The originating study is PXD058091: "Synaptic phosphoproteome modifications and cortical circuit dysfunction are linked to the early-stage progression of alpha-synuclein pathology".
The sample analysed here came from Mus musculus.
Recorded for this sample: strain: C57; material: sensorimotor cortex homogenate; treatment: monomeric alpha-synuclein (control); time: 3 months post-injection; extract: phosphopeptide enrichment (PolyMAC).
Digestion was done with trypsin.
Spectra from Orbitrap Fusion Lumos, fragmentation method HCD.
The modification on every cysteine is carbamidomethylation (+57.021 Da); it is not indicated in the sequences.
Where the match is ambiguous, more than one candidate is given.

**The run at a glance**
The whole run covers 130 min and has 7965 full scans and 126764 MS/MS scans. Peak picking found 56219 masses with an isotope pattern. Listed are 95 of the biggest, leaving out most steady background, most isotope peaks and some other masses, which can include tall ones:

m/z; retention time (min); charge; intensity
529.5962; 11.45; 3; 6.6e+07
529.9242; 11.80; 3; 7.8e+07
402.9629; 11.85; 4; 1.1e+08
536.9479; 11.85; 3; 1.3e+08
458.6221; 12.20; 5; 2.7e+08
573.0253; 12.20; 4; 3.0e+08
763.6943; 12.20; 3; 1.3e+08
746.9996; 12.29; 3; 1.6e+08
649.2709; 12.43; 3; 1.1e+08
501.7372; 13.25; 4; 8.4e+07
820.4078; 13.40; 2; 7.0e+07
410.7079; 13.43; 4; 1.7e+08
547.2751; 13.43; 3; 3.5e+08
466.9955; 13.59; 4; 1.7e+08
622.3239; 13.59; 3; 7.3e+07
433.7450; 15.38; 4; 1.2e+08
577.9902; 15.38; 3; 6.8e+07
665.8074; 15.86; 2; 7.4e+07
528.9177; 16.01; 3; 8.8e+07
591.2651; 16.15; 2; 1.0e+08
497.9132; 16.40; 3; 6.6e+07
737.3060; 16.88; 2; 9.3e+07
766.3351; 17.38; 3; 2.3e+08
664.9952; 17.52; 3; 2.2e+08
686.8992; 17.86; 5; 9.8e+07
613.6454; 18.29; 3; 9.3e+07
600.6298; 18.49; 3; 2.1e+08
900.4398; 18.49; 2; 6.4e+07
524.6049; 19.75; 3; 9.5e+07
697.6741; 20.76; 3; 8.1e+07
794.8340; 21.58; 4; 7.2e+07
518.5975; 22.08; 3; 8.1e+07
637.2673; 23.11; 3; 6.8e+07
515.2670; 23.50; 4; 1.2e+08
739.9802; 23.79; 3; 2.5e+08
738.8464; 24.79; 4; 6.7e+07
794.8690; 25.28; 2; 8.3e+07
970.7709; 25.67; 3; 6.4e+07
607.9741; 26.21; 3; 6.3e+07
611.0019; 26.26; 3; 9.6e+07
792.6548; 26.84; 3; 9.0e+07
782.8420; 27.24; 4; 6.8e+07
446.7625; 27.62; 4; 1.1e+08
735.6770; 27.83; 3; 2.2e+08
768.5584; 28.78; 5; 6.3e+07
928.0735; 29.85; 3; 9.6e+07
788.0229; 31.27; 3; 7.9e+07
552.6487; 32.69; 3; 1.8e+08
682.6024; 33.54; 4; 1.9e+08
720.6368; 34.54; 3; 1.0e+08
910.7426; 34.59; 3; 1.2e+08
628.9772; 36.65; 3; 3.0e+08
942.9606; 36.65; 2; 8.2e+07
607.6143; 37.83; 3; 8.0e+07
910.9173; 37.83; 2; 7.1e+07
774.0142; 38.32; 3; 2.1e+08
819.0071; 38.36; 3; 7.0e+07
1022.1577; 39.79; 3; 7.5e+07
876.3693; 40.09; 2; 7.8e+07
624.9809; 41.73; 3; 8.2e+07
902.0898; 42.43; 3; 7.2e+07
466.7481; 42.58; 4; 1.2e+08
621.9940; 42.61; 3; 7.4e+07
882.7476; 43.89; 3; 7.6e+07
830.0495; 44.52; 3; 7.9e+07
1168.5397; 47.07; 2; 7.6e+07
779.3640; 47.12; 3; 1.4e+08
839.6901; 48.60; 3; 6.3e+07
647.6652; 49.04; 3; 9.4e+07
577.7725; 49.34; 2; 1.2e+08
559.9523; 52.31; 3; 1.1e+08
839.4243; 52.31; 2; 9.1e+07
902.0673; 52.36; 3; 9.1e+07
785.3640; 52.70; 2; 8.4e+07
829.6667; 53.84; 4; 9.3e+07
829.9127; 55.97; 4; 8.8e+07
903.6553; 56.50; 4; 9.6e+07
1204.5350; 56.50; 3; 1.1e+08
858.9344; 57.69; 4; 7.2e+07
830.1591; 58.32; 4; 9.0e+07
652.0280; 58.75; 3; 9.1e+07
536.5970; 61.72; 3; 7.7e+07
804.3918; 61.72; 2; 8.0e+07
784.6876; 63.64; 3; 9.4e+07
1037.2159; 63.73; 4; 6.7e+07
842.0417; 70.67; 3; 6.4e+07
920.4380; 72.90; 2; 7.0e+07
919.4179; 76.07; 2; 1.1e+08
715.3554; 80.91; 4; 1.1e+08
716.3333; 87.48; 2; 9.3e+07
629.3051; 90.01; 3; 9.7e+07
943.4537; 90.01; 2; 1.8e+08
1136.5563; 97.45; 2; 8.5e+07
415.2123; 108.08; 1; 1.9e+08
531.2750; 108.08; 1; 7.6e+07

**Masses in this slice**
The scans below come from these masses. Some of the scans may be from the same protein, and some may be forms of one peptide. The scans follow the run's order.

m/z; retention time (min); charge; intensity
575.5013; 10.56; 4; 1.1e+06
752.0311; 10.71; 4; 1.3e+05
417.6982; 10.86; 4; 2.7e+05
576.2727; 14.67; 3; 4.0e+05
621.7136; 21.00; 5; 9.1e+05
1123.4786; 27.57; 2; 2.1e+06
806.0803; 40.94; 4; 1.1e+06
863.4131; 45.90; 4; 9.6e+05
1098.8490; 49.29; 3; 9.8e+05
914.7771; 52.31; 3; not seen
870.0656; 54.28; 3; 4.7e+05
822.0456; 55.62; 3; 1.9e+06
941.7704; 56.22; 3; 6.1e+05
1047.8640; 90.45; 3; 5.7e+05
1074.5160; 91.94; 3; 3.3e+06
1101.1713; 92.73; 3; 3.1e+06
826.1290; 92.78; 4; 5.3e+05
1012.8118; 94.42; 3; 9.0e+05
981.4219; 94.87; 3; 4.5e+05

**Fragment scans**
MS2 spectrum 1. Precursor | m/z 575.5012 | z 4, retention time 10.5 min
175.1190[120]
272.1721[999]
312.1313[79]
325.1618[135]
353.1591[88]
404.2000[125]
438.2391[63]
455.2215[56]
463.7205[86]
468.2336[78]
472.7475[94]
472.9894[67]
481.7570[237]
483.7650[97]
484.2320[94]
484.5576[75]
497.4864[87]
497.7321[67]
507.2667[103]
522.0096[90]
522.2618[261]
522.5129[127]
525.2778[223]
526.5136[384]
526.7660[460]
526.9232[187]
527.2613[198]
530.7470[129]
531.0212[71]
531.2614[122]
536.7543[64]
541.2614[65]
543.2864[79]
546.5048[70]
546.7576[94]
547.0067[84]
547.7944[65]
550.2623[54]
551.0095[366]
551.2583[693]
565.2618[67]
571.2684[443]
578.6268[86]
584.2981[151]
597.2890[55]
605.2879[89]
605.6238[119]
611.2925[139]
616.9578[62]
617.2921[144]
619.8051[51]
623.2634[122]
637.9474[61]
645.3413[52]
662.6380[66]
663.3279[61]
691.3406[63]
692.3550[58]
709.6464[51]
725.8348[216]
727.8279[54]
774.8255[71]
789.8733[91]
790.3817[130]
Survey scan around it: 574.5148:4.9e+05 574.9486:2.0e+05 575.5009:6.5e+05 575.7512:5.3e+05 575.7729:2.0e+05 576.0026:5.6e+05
Best match: SGAHGGRPGSAHS[Phospho]PPDKPSS[Phospho]PR
Match confidence: 80%
Could also be: SGAHGGRPGSAHS[Phospho]PPDKPS[Phospho]SPR, probability 10%
Localization is not certain.
Source protein: Serine/arginine repetitive matrix protein 3 (Srrm3, Q80WV7)
Ions assigned for the first candidate:
175.1190,y1
272.1721,y2
312.1313,y5^2
325.1618,a4
353.1591,b4
438.2391,PPDK internal
468.2336,b11^2
481.7570,y9-H3PO4^2
525.2778,y5-H3PO4
530.7470,y9^2
536.7543,b12^2
551.0095,parent-H3PO4^4
551.2583,parent-H3PO4^4 M+1
565.2618,y10-H3PO4^2
571.2684,b13-H3PO4^2
605.2879,b7-H2O
623.2634,y5
725.8348,b16-H3PO4^2
774.8255,b16^2
789.8733,b17-H3PO4^2
790.3817,b17-H3PO4^2 M+1

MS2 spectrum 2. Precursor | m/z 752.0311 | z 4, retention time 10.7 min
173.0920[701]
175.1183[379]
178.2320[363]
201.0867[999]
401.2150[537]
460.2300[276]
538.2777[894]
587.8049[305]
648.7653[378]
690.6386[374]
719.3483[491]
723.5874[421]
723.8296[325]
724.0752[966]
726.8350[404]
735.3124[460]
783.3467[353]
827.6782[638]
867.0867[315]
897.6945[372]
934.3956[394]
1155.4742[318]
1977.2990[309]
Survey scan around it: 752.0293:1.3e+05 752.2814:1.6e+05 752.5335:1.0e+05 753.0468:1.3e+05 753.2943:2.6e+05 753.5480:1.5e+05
Best match: AEEGGES[Phospho]EGDAS[Phospho]EKDAKEGGSDGDHPER
Match confidence: 60%
Could also be: something else, probability 40%
Source protein: 17S U2 SnRNP complex component HTATSF1 (Htatsf1, Q8BGC0), if the peptide is right
Ions assigned:
173.0920,a2
175.1183,y1
201.0867,b2
401.2150,y3
538.2777,y4
735.3124,y14^2
1155.4742,y11

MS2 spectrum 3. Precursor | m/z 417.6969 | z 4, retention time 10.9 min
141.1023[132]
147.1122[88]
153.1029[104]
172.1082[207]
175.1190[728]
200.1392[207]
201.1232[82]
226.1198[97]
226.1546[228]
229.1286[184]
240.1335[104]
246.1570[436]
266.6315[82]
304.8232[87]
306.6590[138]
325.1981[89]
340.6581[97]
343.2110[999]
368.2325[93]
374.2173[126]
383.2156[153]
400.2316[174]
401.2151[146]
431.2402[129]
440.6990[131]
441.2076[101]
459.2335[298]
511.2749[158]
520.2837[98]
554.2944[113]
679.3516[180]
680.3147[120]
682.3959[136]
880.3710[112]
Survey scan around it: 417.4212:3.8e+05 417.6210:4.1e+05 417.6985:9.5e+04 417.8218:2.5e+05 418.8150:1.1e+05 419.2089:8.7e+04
Best match: GRGSTISEAECHHAR
Match confidence: 99%
Could also be: none
Source protein: PHD finger protein 24 (Phf24, Q80TL4)
Ions assigned:
175.1190,y1
229.1286,y2-NH3
246.1570,y2
340.6581,y5^2
383.2156,y3
431.2402,a5
440.6990,y7^2
459.2335,b5
520.2837,y4
554.2944,b6-H2O
680.3147,y5
880.3710,y7

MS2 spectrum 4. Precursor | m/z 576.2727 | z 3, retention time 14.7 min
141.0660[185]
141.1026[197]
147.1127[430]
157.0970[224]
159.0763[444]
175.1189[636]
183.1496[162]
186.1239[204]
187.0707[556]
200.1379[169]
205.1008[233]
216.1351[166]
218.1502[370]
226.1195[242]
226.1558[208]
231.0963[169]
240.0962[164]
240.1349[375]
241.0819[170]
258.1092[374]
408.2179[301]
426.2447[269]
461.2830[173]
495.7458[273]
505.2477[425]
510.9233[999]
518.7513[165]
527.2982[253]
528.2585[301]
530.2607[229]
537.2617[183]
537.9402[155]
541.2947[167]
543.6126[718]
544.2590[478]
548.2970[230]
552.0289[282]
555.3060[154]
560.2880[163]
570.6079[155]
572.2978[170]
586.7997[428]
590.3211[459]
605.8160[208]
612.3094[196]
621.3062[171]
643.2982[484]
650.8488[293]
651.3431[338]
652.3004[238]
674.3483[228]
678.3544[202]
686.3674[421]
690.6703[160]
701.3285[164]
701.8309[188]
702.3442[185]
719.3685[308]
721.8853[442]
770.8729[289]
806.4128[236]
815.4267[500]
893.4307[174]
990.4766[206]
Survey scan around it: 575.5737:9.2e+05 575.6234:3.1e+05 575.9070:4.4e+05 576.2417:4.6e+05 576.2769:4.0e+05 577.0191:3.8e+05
Best match: GEAAKLS[Phospho]PSSEEKASR
Match confidence: 99%
Could also be: none
Source protein: DnaJ homolog subfamily B member 2 (Dnajb2, Q9QYI5)
Ions assigned:
159.0763,a2
175.1189,y1
187.0707,b2
240.0962,b3-H2O
258.1092,b3
461.2830,y4
495.7458,y9^2
530.2607,y10-H3PO4^2
543.6126,parent-H3PO4^3
586.7997,y11-H3PO4^2
590.3211,y5
650.8488,y12-H3PO4^2
686.3674,y13-H3PO4^2
702.3442,y6-NH3
719.3685,y6
721.8853,y14-H3PO4^2
770.8729,y14^2
893.4307,y8
990.4766,y9

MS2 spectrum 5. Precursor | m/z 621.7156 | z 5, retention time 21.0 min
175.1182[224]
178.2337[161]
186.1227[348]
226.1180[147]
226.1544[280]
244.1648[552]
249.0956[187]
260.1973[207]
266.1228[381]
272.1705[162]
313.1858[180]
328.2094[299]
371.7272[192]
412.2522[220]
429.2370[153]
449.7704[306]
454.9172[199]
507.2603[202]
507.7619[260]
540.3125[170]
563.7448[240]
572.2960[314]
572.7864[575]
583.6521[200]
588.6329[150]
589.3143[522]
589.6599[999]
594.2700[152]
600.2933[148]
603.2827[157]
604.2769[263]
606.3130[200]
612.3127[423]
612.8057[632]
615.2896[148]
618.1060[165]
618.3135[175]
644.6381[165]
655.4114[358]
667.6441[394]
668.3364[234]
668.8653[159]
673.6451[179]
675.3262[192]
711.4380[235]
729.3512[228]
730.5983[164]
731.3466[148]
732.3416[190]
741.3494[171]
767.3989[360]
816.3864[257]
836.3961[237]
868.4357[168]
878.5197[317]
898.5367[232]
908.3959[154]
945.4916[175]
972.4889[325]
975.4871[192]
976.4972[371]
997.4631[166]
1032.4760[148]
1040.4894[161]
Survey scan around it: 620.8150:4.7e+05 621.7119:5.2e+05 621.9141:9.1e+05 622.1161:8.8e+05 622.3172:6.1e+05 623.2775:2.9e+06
Best match: IN[Deamidated]FQTPGMLSHPPIPITDMAEHMERLK
Match confidence: 20%
Could also be: INFQTPGMLSHPPIPITDMAEHMERLK picked at isotope +1, probability 15%; something else, probability 65%
Deamidation and a 13C precursor both add about 1 Da.
Source protein: Receptor-type tyrosine-protein phosphatase S (Ptprs, B0V2N1), if the peptide is right
Ions assigned for the first candidate:
260.1973,y2
507.2603,y8^2
572.7864,y9^2
618.1060,parent-H2O^5
618.3135,parent-NH3^5
741.3494,b7-H2O
972.4889,b18-NH3^2

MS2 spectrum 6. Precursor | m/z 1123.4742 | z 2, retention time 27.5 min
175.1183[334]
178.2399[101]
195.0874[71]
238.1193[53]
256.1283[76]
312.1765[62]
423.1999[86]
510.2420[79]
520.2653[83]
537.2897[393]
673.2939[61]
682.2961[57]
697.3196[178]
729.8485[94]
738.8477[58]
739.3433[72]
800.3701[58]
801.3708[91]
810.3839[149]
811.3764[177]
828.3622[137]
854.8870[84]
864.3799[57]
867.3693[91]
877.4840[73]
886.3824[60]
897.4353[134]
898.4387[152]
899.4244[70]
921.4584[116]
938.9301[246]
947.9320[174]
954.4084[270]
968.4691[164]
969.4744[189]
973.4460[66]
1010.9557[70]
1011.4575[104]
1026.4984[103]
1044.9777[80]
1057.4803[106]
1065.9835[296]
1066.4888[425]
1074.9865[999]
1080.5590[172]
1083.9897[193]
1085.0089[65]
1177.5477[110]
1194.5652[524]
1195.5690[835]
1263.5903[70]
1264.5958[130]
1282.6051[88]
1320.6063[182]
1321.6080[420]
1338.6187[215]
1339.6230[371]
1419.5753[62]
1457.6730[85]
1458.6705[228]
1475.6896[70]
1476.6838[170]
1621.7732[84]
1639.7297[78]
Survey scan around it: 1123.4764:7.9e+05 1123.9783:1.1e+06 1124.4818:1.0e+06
Best match: AGGSPASYHGS[Phospho]PEASLCPQHR
Match confidence: 75%
Could also be: AGGS[Phospho]PASYHGSPEASLCPQHR, probability 15%; AGGSPAS[Phospho]YHGSPEASLCPQHR, probability 5%
Localization is not certain.
Source protein: MKIAA1065 protein (Epn2, Q69ZS5)
Ions assigned for the first candidate:
175.1183,y1
238.1193,SPA-H2O internal
256.1283,SPA internal
312.1765,y2
423.1999,b6-H2O
520.2653,y4-NH3
537.2897,y4
673.2939,b8-H2O
697.3196,y5
800.3701,a9
828.3622,b9
867.3693,b10-H2O
897.4353,y7
898.4387,y7 M+1
954.4084,b11-H3PO4
968.4691,y8
969.4744,y8 M+1
1177.5477,y10-NH3
1194.5652,y10
1263.5903,y11-H3PO4
1320.6063,y12-H3PO4
1457.6730,y13-H3PO4

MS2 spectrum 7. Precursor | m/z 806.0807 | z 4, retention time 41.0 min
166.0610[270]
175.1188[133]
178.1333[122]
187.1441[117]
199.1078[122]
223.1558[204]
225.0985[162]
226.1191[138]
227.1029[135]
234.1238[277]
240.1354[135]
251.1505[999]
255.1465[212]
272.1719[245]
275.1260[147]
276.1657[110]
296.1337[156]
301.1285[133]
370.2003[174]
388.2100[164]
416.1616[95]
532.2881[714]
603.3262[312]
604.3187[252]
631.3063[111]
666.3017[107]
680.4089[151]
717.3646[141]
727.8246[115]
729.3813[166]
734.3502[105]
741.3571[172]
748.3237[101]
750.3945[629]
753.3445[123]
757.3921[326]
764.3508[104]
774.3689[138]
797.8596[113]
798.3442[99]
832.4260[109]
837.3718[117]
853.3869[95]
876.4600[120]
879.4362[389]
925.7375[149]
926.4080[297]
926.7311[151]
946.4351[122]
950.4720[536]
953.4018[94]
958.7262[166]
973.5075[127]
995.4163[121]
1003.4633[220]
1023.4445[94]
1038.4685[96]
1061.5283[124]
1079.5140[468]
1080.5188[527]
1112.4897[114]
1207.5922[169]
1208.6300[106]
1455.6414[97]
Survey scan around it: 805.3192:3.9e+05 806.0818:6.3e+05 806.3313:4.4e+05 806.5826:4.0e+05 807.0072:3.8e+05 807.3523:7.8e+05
Best match: LHHYDERSDGES[Phospho]DS[Phospho]PEKEAEFAPYPR
Match confidence: 65%
Could also be: LHHYDERS[Phospho]DGESDS[Phospho]PEKEAEFAPYPR, probability 25%; LHHYDERS[Phospho]DGES[Phospho]DSPEKEAEFAPYPR, probability 10%
Localization is not certain.
Source protein: Amyloid-beta A4 precursor protein-binding family A member 1 (Apba1, B2RUJ5)
Ions assigned for the first candidate:
175.1188,y1
199.1078,PE-CO internal
223.1558,a2
227.1029,PE internal
251.1505,b2
255.1465,y2-NH3
272.1719,y2
275.1260,HH internal
301.1285,HY internal
370.2003,b3-H2O
388.2100,b3
532.2881,y4
603.3262,y5
666.3017,b5
717.3646,y12^2
750.3945,y6
879.4362,y7
950.4720,y8
1038.4685,b8
1079.5140,y9
1080.5188,y9 M+1

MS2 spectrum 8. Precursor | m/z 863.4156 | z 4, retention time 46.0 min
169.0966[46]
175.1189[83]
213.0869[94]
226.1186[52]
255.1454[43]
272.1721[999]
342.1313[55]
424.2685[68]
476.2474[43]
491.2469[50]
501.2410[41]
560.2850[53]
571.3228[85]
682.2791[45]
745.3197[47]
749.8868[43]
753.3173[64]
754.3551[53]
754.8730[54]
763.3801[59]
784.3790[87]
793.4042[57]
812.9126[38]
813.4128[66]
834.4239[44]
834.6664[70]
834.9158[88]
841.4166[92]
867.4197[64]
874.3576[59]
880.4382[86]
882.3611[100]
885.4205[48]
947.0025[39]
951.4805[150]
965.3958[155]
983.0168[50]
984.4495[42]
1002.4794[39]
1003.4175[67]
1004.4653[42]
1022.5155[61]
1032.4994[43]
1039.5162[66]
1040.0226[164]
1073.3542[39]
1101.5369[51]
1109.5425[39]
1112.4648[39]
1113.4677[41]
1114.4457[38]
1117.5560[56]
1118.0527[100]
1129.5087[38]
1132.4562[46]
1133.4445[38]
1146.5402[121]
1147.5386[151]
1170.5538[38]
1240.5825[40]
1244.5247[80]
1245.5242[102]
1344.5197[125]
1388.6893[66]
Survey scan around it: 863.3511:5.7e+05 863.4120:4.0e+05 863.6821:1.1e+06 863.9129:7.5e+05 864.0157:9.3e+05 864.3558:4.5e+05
Best match: RLTEAPSCSVSISHVGPIADSS[Phospho]PAASSSKSQEK
Match confidence: 70%
Could also be: RLTEAPSCSVSISHVGPIADS[Phospho]SPAASSSKSQEK, probability 20%
Localization is not certain.
Source protein: PHD finger protein 24 (Phf24, Q80TL4)
Ions assigned for the first candidate:
476.2474,y9^2
491.2469,y4
560.2850,y11^2
571.3228,b5
754.3551,b14-H2O^2
754.8730,b14-NH3^2
763.3801,b14^2
793.4042,y7
812.9126,b15^2
813.4128,b15^2 M+1
841.4166,b16^2
880.4382,y8
951.4805,y9
984.4495,y29^3
1002.4794,b9
1022.5155,y10
1039.5162,b20^2
1101.5369,b10
1117.5560,b22-H3PO4^2
1118.0527,b22-H3PO4^2 M+1
1170.5538,b11-H2O
1388.6893,b13

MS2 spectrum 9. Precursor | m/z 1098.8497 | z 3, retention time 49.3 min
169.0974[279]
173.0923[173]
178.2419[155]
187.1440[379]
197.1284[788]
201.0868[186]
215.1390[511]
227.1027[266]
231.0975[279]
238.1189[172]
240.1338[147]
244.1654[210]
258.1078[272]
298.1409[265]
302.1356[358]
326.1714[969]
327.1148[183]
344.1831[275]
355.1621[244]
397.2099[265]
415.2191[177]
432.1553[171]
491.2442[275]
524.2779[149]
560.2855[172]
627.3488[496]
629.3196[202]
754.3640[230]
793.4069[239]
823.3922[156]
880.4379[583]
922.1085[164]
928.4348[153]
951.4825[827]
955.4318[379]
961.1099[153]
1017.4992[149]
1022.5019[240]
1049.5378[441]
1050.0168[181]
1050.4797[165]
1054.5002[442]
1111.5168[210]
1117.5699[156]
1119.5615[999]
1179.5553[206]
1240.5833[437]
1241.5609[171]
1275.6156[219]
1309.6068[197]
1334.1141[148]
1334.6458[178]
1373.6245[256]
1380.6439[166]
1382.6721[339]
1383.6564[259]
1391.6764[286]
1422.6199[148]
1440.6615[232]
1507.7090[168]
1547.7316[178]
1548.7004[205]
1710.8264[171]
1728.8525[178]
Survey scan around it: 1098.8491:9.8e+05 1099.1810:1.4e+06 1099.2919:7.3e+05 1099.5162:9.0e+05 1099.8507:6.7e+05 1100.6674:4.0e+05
Best match: LTEAPSCSVSISHVGPIADSS[Phospho]PAASSSKSQEK
Match confidence: 60%
Could also be: LTEAPSCSVSISHVGPIADS[Phospho]SPAASSSKSQEK, probability 10%; LTEAPSCS[Phospho]VSISHVGPIADSSPAASSSKSQEK, probability 5%; LTEAPSCSVS[Phospho]ISHVGPIADSSPAASSSKSQEK, probability 5%; something else, probability 20%
Localization is not certain.
Source protein: PHD finger protein 24 (Phf24, Q80TL4), if the peptide is right
Ions assigned for the first candidate:
169.0974,AP internal
173.0923,EA-CO internal
187.1440,a2
197.1284,b2-H2O
201.0868,EA internal
215.1390,b2
231.0975,TE internal
240.1338,PAA internal
258.1078,QE internal
298.1409,EAP internal
302.1356,TEA internal
326.1714,b3-H2O
344.1831,b3
397.2099,y7^2
415.2191,b4
432.1553,PSCS internal
491.2442,y4
560.2855,y11^2
754.3640,b15-H2O^2
793.4069,y7
880.4379,y8
951.4825,y9
1022.5019,y10
1119.5615,y11
1275.6156,y13-H3PO4
1391.6764,y28-H3PO4^2
1440.6615,y28^2
1507.7090,b15-H2O
1728.8525,y18-H3PO4

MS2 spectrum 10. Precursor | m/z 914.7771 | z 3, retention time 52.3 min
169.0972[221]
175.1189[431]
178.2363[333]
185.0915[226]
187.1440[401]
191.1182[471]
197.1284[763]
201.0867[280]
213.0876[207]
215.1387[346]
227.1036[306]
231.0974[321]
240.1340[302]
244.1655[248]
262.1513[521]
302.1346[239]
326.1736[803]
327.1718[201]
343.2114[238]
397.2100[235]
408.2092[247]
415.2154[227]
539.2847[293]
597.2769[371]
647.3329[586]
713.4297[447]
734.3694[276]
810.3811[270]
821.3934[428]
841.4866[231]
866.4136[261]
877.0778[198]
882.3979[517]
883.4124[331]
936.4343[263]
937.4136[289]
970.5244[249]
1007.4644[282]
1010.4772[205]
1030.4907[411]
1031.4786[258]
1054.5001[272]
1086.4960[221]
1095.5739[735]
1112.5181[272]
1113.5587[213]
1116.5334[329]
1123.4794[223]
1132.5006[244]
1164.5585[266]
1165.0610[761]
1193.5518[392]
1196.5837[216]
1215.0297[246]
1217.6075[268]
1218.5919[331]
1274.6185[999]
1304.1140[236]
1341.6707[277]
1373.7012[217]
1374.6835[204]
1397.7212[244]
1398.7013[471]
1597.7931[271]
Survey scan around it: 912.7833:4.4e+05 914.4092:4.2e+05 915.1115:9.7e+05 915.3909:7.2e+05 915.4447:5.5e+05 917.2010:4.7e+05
Best match: LTEAPSCSVSISHVGPIADSSPAASSSK
Match confidence: 90%
Could also be: none
Source protein: PHD finger protein 24 (Phf24, Q80TL4)
Ions assigned:
187.1440,a2
197.1284,b2-H2O
215.1387,b2
240.1340,PAA internal
302.1346,TEA internal
326.1736,b3-H2O
397.2100,b4-H2O
408.2092,y4
415.2154,b4
647.3329,y7
734.3694,y8
821.3934,y9
936.4343,y10
1007.4644,y11
1164.5585,y24^2
1217.6075,y13
1274.6185,y14
1373.7012,y15
1597.7931,y17

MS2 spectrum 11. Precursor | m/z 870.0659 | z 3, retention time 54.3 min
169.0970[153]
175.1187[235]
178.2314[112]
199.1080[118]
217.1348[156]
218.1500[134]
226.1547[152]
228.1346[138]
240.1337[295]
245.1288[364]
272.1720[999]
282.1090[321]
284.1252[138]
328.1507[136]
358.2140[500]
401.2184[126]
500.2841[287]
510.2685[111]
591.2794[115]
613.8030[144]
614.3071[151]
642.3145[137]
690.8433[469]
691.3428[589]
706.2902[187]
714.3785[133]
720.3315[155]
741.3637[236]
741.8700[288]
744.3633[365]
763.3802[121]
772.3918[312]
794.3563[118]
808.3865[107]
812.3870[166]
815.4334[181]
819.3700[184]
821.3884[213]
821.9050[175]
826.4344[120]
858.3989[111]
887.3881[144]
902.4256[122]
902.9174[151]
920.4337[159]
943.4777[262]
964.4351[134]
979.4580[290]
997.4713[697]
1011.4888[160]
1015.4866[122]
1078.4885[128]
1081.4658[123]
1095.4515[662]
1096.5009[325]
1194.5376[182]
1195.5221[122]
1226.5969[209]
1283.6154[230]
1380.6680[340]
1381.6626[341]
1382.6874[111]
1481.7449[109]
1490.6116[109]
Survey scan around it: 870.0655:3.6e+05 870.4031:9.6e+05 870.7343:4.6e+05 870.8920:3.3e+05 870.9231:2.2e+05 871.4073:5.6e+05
Best match: S[Phospho]SSIDGSNVTVTPGPGEQTVDVEPR
Match confidence: 35%
Could also be: SS[Phospho]SIDGSNVTVTPGPGEQTVDVEPR, probability 25%; SSS[Phospho]IDGSNVTVTPGPGEQTVDVEPR, probability 25%; SSSIDGS[Phospho]NVTVTPGPGEQTVDVEPR, probability 10%
Localization is not certain.
Source protein: Transcriptional-regulating factor 1 (Trerf1, Q8BXJ2)
Ions assigned for the first candidate:
175.1187,y1
272.1720,y2
284.1252,PGE internal
401.2184,y3
500.2841,y4
613.8030,y11^2
614.3071,y11^2 M+1
642.3145,y12^2
690.8433,y13^2
691.3428,y13^2 M+1
714.3785,y6
741.3637,y14^2
741.8700,y14^2 M+1
815.4334,y7
943.4777,y8
1011.4888,y20-NH3^2
1226.5969,y11
1283.6154,y12
1380.6680,y13
1381.6626,b15-H3PO4
1481.7449,y14

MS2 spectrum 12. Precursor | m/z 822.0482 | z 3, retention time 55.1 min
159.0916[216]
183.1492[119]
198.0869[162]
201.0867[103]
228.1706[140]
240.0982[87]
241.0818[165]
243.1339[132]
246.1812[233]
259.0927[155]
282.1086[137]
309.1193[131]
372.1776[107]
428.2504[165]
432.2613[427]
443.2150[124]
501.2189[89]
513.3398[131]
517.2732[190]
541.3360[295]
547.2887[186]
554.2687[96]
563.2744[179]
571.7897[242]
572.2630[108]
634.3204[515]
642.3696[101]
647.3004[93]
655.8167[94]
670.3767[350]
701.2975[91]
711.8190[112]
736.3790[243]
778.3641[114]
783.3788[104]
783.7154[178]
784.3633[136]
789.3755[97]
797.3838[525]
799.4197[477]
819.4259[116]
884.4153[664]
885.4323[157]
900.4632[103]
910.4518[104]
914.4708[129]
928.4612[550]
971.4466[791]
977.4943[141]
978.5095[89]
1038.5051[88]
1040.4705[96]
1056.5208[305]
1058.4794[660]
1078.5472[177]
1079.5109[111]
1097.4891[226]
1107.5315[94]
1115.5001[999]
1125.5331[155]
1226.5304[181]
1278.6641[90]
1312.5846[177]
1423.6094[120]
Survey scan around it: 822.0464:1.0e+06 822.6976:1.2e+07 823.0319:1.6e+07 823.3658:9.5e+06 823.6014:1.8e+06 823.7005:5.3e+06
Best match: TTS[Phospho]PDLFESQSLTSASSKPSSAR
Match confidence: 45%
Could also be: T[Phospho]TSPDLFESQSLTSASSKPSSAR, probability 30%; TT[Phospho]SPDLFESQSLTSASSKPSSAR, probability 15%
Localization is not certain.
Source protein: MKIAA1065 protein (Epn2, Q69ZS5)
Ions assigned for the first candidate:
517.2732,y5
789.3755,parent-H3PO4^3
819.4259,y8
885.4323,y17^2
977.4943,y10
1078.5472,y11
1278.6641,y13

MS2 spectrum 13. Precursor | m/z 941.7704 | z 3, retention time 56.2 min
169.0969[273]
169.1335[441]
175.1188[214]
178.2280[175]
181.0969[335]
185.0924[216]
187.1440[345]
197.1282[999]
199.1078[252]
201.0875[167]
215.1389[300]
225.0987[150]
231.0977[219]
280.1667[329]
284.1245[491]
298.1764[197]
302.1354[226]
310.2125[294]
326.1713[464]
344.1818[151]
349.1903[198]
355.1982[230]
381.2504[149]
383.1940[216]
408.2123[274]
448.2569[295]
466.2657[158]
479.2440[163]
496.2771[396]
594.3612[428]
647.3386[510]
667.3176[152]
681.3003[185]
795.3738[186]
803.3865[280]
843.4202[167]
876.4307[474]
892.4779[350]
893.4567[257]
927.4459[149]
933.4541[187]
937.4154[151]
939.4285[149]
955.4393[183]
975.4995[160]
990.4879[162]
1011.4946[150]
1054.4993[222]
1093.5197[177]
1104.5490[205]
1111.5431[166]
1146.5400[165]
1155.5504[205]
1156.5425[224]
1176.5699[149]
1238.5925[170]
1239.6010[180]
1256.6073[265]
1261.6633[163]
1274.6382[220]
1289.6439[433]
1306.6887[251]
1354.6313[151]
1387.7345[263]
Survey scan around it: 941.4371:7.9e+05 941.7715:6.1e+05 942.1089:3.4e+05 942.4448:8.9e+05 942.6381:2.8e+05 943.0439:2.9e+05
Best match: LTEAPSCSVSISHVGPIADSS[Phospho]PAASSSK picked at isotope +1
Match confidence: 55%
Could also be: LTEAPSCSVSISHVGPIADS[Phospho]SPAASSSK picked at isotope +1, probability 35%
Localization is not certain.
Source protein: PHD finger protein 24 (Phf24, Q80TL4)
Ions assigned for the first candidate:
187.1440,a2
197.1282,b2-H2O
215.1389,b2
284.1245,TEA-H2O internal
302.1354,TEA internal
326.1713,b3-H2O
344.1818,b3
408.2123,y4
479.2440,y5
647.3386,y7
803.3865,y9-H3PO4
939.4285,y19^2
1155.5504,y24-H3PO4^2
1256.6073,y14-H3PO4

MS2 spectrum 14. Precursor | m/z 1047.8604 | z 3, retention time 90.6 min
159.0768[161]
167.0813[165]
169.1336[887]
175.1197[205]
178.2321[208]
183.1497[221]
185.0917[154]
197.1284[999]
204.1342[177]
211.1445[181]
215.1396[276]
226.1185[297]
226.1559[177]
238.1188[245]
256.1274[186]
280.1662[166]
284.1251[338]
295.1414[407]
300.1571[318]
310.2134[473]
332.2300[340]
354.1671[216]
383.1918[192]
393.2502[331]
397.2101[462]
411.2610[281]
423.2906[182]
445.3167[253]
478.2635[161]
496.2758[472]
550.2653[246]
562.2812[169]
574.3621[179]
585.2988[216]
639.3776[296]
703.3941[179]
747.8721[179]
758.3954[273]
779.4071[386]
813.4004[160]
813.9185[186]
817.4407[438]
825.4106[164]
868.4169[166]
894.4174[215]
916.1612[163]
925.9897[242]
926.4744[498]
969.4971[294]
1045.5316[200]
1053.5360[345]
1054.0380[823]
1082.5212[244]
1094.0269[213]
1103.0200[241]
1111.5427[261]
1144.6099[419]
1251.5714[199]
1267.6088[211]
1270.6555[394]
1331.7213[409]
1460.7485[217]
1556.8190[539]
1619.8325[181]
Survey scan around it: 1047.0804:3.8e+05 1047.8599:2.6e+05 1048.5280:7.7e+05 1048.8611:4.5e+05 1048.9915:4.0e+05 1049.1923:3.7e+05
Best match: ADLPVITIDPASPQS[Phospho]PESVDLVNEELKGK
Match confidence: 85%
Could also be: ADLPVITIDPAS[Phospho]PQSPESVDLVNEELKGK, probability 10%
Localization is not certain.
Source protein: Sodium/hydrogen exchanger 1 (Slc9a1, Q61165)
Ions assigned for the first candidate:
159.0768,a2
204.1342,y2
238.1188,PAS-H2O internal
256.1274,PAS internal
284.1251,DPA internal
300.1571,b3
310.2134,LPV internal
332.2300,y3
397.2101,b4
411.2610,PVIT internal
445.3167,y4
478.2635,b5-H2O
496.2758,b5
574.3621,y5
703.3941,y6
817.4407,y7
925.9897,y17-H3PO4^2
969.4971,y18-H3PO4^2
1053.5360,y20-H3PO4^2
1054.0380,y20-H3PO4^2 M+1
1094.0269,y20-NH3^2
1144.6099,y10
1556.8190,y14

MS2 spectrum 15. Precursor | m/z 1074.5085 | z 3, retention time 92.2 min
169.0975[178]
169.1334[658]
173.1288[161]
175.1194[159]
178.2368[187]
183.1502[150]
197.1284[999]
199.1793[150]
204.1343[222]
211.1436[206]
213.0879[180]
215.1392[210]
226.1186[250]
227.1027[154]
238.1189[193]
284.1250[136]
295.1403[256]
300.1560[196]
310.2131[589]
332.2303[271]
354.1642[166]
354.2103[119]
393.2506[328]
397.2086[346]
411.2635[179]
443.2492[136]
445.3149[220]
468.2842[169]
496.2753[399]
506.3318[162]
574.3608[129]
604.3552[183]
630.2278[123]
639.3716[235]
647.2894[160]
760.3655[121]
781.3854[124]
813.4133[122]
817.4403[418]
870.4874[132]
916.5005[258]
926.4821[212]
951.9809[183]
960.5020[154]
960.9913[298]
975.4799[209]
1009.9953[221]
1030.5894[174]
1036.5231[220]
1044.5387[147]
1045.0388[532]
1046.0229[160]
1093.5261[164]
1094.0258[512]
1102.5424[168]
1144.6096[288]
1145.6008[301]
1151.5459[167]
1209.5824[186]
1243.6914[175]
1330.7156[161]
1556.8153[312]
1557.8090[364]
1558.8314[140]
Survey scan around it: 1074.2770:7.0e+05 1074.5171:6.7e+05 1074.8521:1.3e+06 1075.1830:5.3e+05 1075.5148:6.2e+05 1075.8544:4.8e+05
Compared with scan 14, this peptide measures about 79.94 Da heavier. Shared peaks include scan 14's b5, y2, y3, y4, y5, y7, y10 and y14.
Best match: ADLPVITIDPAS[Phospho]PQS[Phospho]PESVDLVNEELKGK
Match confidence: 80%
Could also be: ADLPVIT[Phospho]IDPASPQS[Phospho]PESVDLVNEELKGK, probability 5%; something else, probability 15%
Localization is not certain.
Source protein: Sodium/hydrogen exchanger 1 (Slc9a1, Q61165)
Ions assigned for the first candidate:
204.1343,y2
284.1250,DPA internal
300.1560,b3
310.2131,LPV internal
332.2303,y3
397.2086,b4
411.2635,PVIT internal
443.2492,ITID internal
445.3149,y4
468.2842,a5
496.2753,b5
574.3608,y5
639.3716,PVITID internal
813.4133,y15-H3PO4^2
817.4403,y7
916.5005,y8
1093.5261,y20-H3PO4^2
1144.6096,y10
1243.6914,y11
1330.7156,y12
1556.8153,y14
1557.8090,y14 M+1

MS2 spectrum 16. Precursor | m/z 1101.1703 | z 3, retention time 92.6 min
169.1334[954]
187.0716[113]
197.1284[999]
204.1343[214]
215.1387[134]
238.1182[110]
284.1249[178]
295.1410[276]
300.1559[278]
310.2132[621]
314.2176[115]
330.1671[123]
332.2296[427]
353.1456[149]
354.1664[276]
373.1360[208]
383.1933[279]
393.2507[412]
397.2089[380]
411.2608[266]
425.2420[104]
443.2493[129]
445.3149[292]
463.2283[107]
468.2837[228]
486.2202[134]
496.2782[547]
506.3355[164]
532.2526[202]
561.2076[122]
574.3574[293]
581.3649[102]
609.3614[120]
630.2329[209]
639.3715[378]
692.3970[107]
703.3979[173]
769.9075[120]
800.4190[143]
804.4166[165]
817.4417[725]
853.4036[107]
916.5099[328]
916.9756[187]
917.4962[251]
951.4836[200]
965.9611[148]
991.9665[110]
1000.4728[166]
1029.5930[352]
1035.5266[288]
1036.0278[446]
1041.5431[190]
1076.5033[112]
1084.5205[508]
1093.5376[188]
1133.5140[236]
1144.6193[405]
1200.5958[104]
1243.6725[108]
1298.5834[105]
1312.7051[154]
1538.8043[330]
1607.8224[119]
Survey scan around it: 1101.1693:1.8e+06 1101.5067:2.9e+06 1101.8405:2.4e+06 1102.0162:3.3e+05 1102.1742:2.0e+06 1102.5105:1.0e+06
Against scan 14, this peptide measures about 159.93 Da heavier. Shared peaks include that scan's b5, y2, y3, y4, y5, y6, y7 and y10.
Best match: ADLPVITIDPAS[Phospho]PQS[Phospho]PES[Phospho]VDLVNEELKGK
Match confidence: 70%
Could also be: ADLPVIT[Phospho]IDPASPQS[Phospho]PES[Phospho]VDLVNEELKGK, probability 15%; something else, probability 15%
Localization is not certain.
Source protein: Sodium/hydrogen exchanger 1 (Slc9a1, Q61165)
Ions assigned for the first candidate:
187.0716,b2
204.1343,y2
284.1249,DPA internal
300.1559,b3
310.2132,LPV internal
314.2176,y3-H2O
330.1671,TID internal
332.2296,y3
373.1360,NEE internal
397.2089,b4
411.2608,PVIT internal
425.2420,DLPV internal
443.2493,ITID internal
445.3149,y4
468.2837,a5
486.2202,NEEL internal
496.2782,b5
561.2076,PAS[Phospho]PQ internal
574.3574,y5
581.3649,a6
609.3614,b6
639.3715,PVITID internal
692.3970,b7-H2O
703.3979,y6
769.9075,y14-H3PO4^2
800.4190,y7-NH3
817.4417,y7
853.4036,y15-H3PO4^2
916.5099,y8
965.9611,y17-H3PO4^2
1029.5930,y9
1133.5140,y20-H3PO4^2
1144.6193,y10
1312.7051,y12-H3PO4
1538.8043,y14-H3PO4

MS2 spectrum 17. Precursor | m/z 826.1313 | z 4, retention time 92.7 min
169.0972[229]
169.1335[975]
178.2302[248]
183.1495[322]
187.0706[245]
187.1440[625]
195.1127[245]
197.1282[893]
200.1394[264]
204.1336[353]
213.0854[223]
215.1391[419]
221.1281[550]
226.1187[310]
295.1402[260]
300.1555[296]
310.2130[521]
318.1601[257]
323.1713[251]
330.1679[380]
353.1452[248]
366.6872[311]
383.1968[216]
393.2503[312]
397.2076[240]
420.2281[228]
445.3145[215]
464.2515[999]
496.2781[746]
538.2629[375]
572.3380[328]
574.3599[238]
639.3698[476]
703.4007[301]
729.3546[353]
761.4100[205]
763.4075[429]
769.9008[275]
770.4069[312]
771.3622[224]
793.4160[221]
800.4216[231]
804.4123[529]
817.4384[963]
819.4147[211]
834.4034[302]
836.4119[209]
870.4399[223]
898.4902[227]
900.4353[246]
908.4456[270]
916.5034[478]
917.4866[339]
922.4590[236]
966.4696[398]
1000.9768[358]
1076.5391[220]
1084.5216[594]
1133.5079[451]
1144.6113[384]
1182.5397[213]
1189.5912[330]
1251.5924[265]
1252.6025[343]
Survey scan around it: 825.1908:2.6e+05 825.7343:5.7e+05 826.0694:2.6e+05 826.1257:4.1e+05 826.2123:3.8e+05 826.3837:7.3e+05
Against scan 14, the neutral mass is about 159.94 Da heavier. Recurring here: scan 14's b4, b5, y2, y4, y5, y6, y7 and y10.
Best match: ADLPVITIDPAS[Phospho]PQS[Phospho]PES[Phospho]VDLVNEELKGK
Match confidence: 80%
Could also be: something else, probability 20%
Source protein: Sodium/hydrogen exchanger 1 (Slc9a1, Q61165), if the peptide is right
Ions assigned:
187.0706,b2
204.1336,y2
300.1555,b3
310.2130,LPV internal
330.1679,TID internal
397.2076,b4
445.3145,y4
496.2781,b5
574.3599,y5
639.3698,PVITID internal
703.4007,y6
769.9008,y14-H3PO4^2
770.4069,y14-H3PO4^2 M+1
800.4216,y7-NH3
817.4384,y7
898.4902,y8-H2O
916.5034,y8
1133.5079,y20-H3PO4^2
1144.6113,y10

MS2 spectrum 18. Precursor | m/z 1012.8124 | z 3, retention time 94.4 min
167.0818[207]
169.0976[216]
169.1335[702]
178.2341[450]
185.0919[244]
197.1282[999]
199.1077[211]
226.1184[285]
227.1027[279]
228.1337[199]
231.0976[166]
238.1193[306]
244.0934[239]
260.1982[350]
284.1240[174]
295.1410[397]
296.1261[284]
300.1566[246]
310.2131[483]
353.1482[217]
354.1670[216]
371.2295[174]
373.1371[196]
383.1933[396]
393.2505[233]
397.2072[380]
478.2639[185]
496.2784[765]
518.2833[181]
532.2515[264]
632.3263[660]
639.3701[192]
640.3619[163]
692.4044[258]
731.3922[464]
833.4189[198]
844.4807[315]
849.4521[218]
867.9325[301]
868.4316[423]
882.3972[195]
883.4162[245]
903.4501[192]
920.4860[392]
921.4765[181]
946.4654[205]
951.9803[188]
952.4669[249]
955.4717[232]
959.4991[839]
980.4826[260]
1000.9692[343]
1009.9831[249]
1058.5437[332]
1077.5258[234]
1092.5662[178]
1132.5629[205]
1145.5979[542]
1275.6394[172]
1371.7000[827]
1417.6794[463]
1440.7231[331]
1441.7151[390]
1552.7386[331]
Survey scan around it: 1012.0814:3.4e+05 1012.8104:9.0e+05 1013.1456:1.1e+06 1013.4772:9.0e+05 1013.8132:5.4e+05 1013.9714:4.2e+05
Relative to scan 14, the neutral mass is about 105.14 Da lighter. Recurring here: that scan's b3, b4 and b5.
Best match: ADLPVITIDPAS[Phospho]PQS[Phospho]PESVDLVNEELK
Match confidence: 85%
Could also be: ADLPVIT[Phospho]IDPASPQS[Phospho]PESVDLVNEELK, probability 15%
Localization is not certain.
Source protein: Sodium/hydrogen exchanger 1 (Slc9a1, Q61165)
Ions assigned for the first candidate:
260.1982,y2
284.1240,DPA internal
300.1566,b3
310.2131,LPV internal
371.2295,y3-H2O
373.1371,NEE internal
397.2072,b4
478.2639,b5-H2O
496.2784,b5
518.2833,y4
632.3263,y5
639.3701,PVITID internal
692.4044,b7-H2O
731.3922,y6
833.4189,y15-H3PO4^2
844.4807,y7
882.3972,y15^2
959.4991,y8
1000.9692,y18-H3PO4^2
1145.5979,y10
1371.7000,y12
1440.7231,y13-H3PO4
1441.7151,y13-H3PO4 M+1

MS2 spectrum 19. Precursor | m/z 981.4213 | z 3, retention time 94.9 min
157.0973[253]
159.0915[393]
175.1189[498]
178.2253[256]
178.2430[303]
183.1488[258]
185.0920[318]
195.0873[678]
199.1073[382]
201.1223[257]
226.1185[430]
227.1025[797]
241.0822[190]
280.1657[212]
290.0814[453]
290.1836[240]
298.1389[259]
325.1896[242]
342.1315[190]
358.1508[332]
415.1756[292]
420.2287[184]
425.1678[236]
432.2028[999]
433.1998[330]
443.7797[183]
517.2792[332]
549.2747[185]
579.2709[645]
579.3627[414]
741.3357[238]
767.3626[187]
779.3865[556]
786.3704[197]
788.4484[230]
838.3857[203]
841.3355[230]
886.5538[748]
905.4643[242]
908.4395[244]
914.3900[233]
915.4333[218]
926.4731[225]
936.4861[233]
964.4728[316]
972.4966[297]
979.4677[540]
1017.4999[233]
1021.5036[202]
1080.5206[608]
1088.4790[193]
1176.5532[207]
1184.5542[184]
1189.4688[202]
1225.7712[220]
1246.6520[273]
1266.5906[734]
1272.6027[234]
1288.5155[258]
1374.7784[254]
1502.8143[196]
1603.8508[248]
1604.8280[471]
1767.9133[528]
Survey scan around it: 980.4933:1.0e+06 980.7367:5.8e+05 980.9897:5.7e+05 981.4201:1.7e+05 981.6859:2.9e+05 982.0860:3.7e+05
Best match: EPVVNDEMCDVCEVWTAESLFPCR
Match confidence: 99%
Could also be: none
Source protein: PHD finger protein 24 (Phf24, Q80TL4)
Ions assigned:
159.0915,imm(W)
175.1189,y1
199.1073,a2
227.1025,b2
415.1756,y3-NH3
432.2028,y3
579.2709,y4
779.3865,y6
908.4395,y7
914.3900,b8
979.4677,y8
1080.5206,y9
1266.5906,y10
1288.5155,b11

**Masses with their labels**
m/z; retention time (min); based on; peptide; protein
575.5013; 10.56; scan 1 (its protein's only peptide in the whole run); SGAHGGRPGSAHS[Phospho]PPDKPSS[Phospho]PR (site uncertain); Srrm3 (rests on one peptide)
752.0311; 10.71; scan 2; AEEGGES[Phospho]EGDAS[Phospho]EKDAKEGGSDGDHPER (uncertain); Htatsf1, if the peptide is right
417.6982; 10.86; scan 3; GRGSTISEAECHHAR; Phf24
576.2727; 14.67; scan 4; GEAAKLS[Phospho]PSSEEKASR; Dnajb2
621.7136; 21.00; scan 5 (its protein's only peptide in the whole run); IN[Deamidated]FQTPGMLSHPPIPITDMAEHMERLK (only a guess); Ptprs, if the peptide is right (rests on one peptide)
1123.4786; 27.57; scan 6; AGGSPASYHGS[Phospho]PEASLCPQHR (site uncertain); Epn2
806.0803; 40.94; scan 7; LHHYDERSDGES[Phospho]DS[Phospho]PEKEAEFAPYPR (site uncertain); Apba1
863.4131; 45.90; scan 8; RLTEAPSCSVSISHVGPIADSS[Phospho]PAASSSKSQEK (site uncertain); Phf24
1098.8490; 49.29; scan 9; LTEAPSCSVSISHVGPIADSS[Phospho]PAASSSKSQEK (uncertain); Phf24, if the peptide is right
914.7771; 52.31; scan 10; LTEAPSCSVSISHVGPIADSSPAASSSK; Phf24
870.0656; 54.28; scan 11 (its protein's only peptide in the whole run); S[Phospho]SSIDGSNVTVTPGPGEQTVDVEPR (site uncertain); Trerf1 (rests on one peptide)
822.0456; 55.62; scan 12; TTS[Phospho]PDLFESQSLTSASSKPSSAR (site uncertain); Epn2
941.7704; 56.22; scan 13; LTEAPSCSVSISHVGPIADSS[Phospho]PAASSSK picked at isotope +1 (site uncertain); Phf24
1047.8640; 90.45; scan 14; ADLPVITIDPASPQS[Phospho]PESVDLVNEELKGK (site uncertain); Slc9a1
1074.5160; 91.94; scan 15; ADLPVITIDPAS[Phospho]PQS[Phospho]PESVDLVNEELKGK (site uncertain); Slc9a1
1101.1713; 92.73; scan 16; ADLPVITIDPAS[Phospho]PQS[Phospho]PES[Phospho]VDLVNEELKGK (site uncertain); Slc9a1
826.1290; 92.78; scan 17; ADLPVITIDPAS[Phospho]PQS[Phospho]PES[Phospho]VDLVNEELKGK (uncertain); Slc9a1, if the peptide is right
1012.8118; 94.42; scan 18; ADLPVITIDPAS[Phospho]PQS[Phospho]PESVDLVNEELK (site uncertain); Slc9a1
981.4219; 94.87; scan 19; EPVVNDEMCDVCEVWTAESLFPCR; Phf24

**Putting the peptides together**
- Scans 3, 8, 10, 13 and 19: 4 peptides of PHD finger protein 24 (Phf24, Q80TL4). These scans cover residues 125-148, 306-320 and 327-359 of its 400 residues. Scan 9 may belong here too.
- Scans 6 and 12: 2 peptides of MKIAA1065 protein (Epn2, Q69ZS5). These scans cover residues 207-227 and 504-526 of its 658 residues.
- Scans 14, 15, 16 and 18: 2 peptides of Sodium/hydrogen exchanger 1 (Slc9a1, Q61165). These scans cover residues 716-744 of its 820 residues. Scan 17 may belong here too.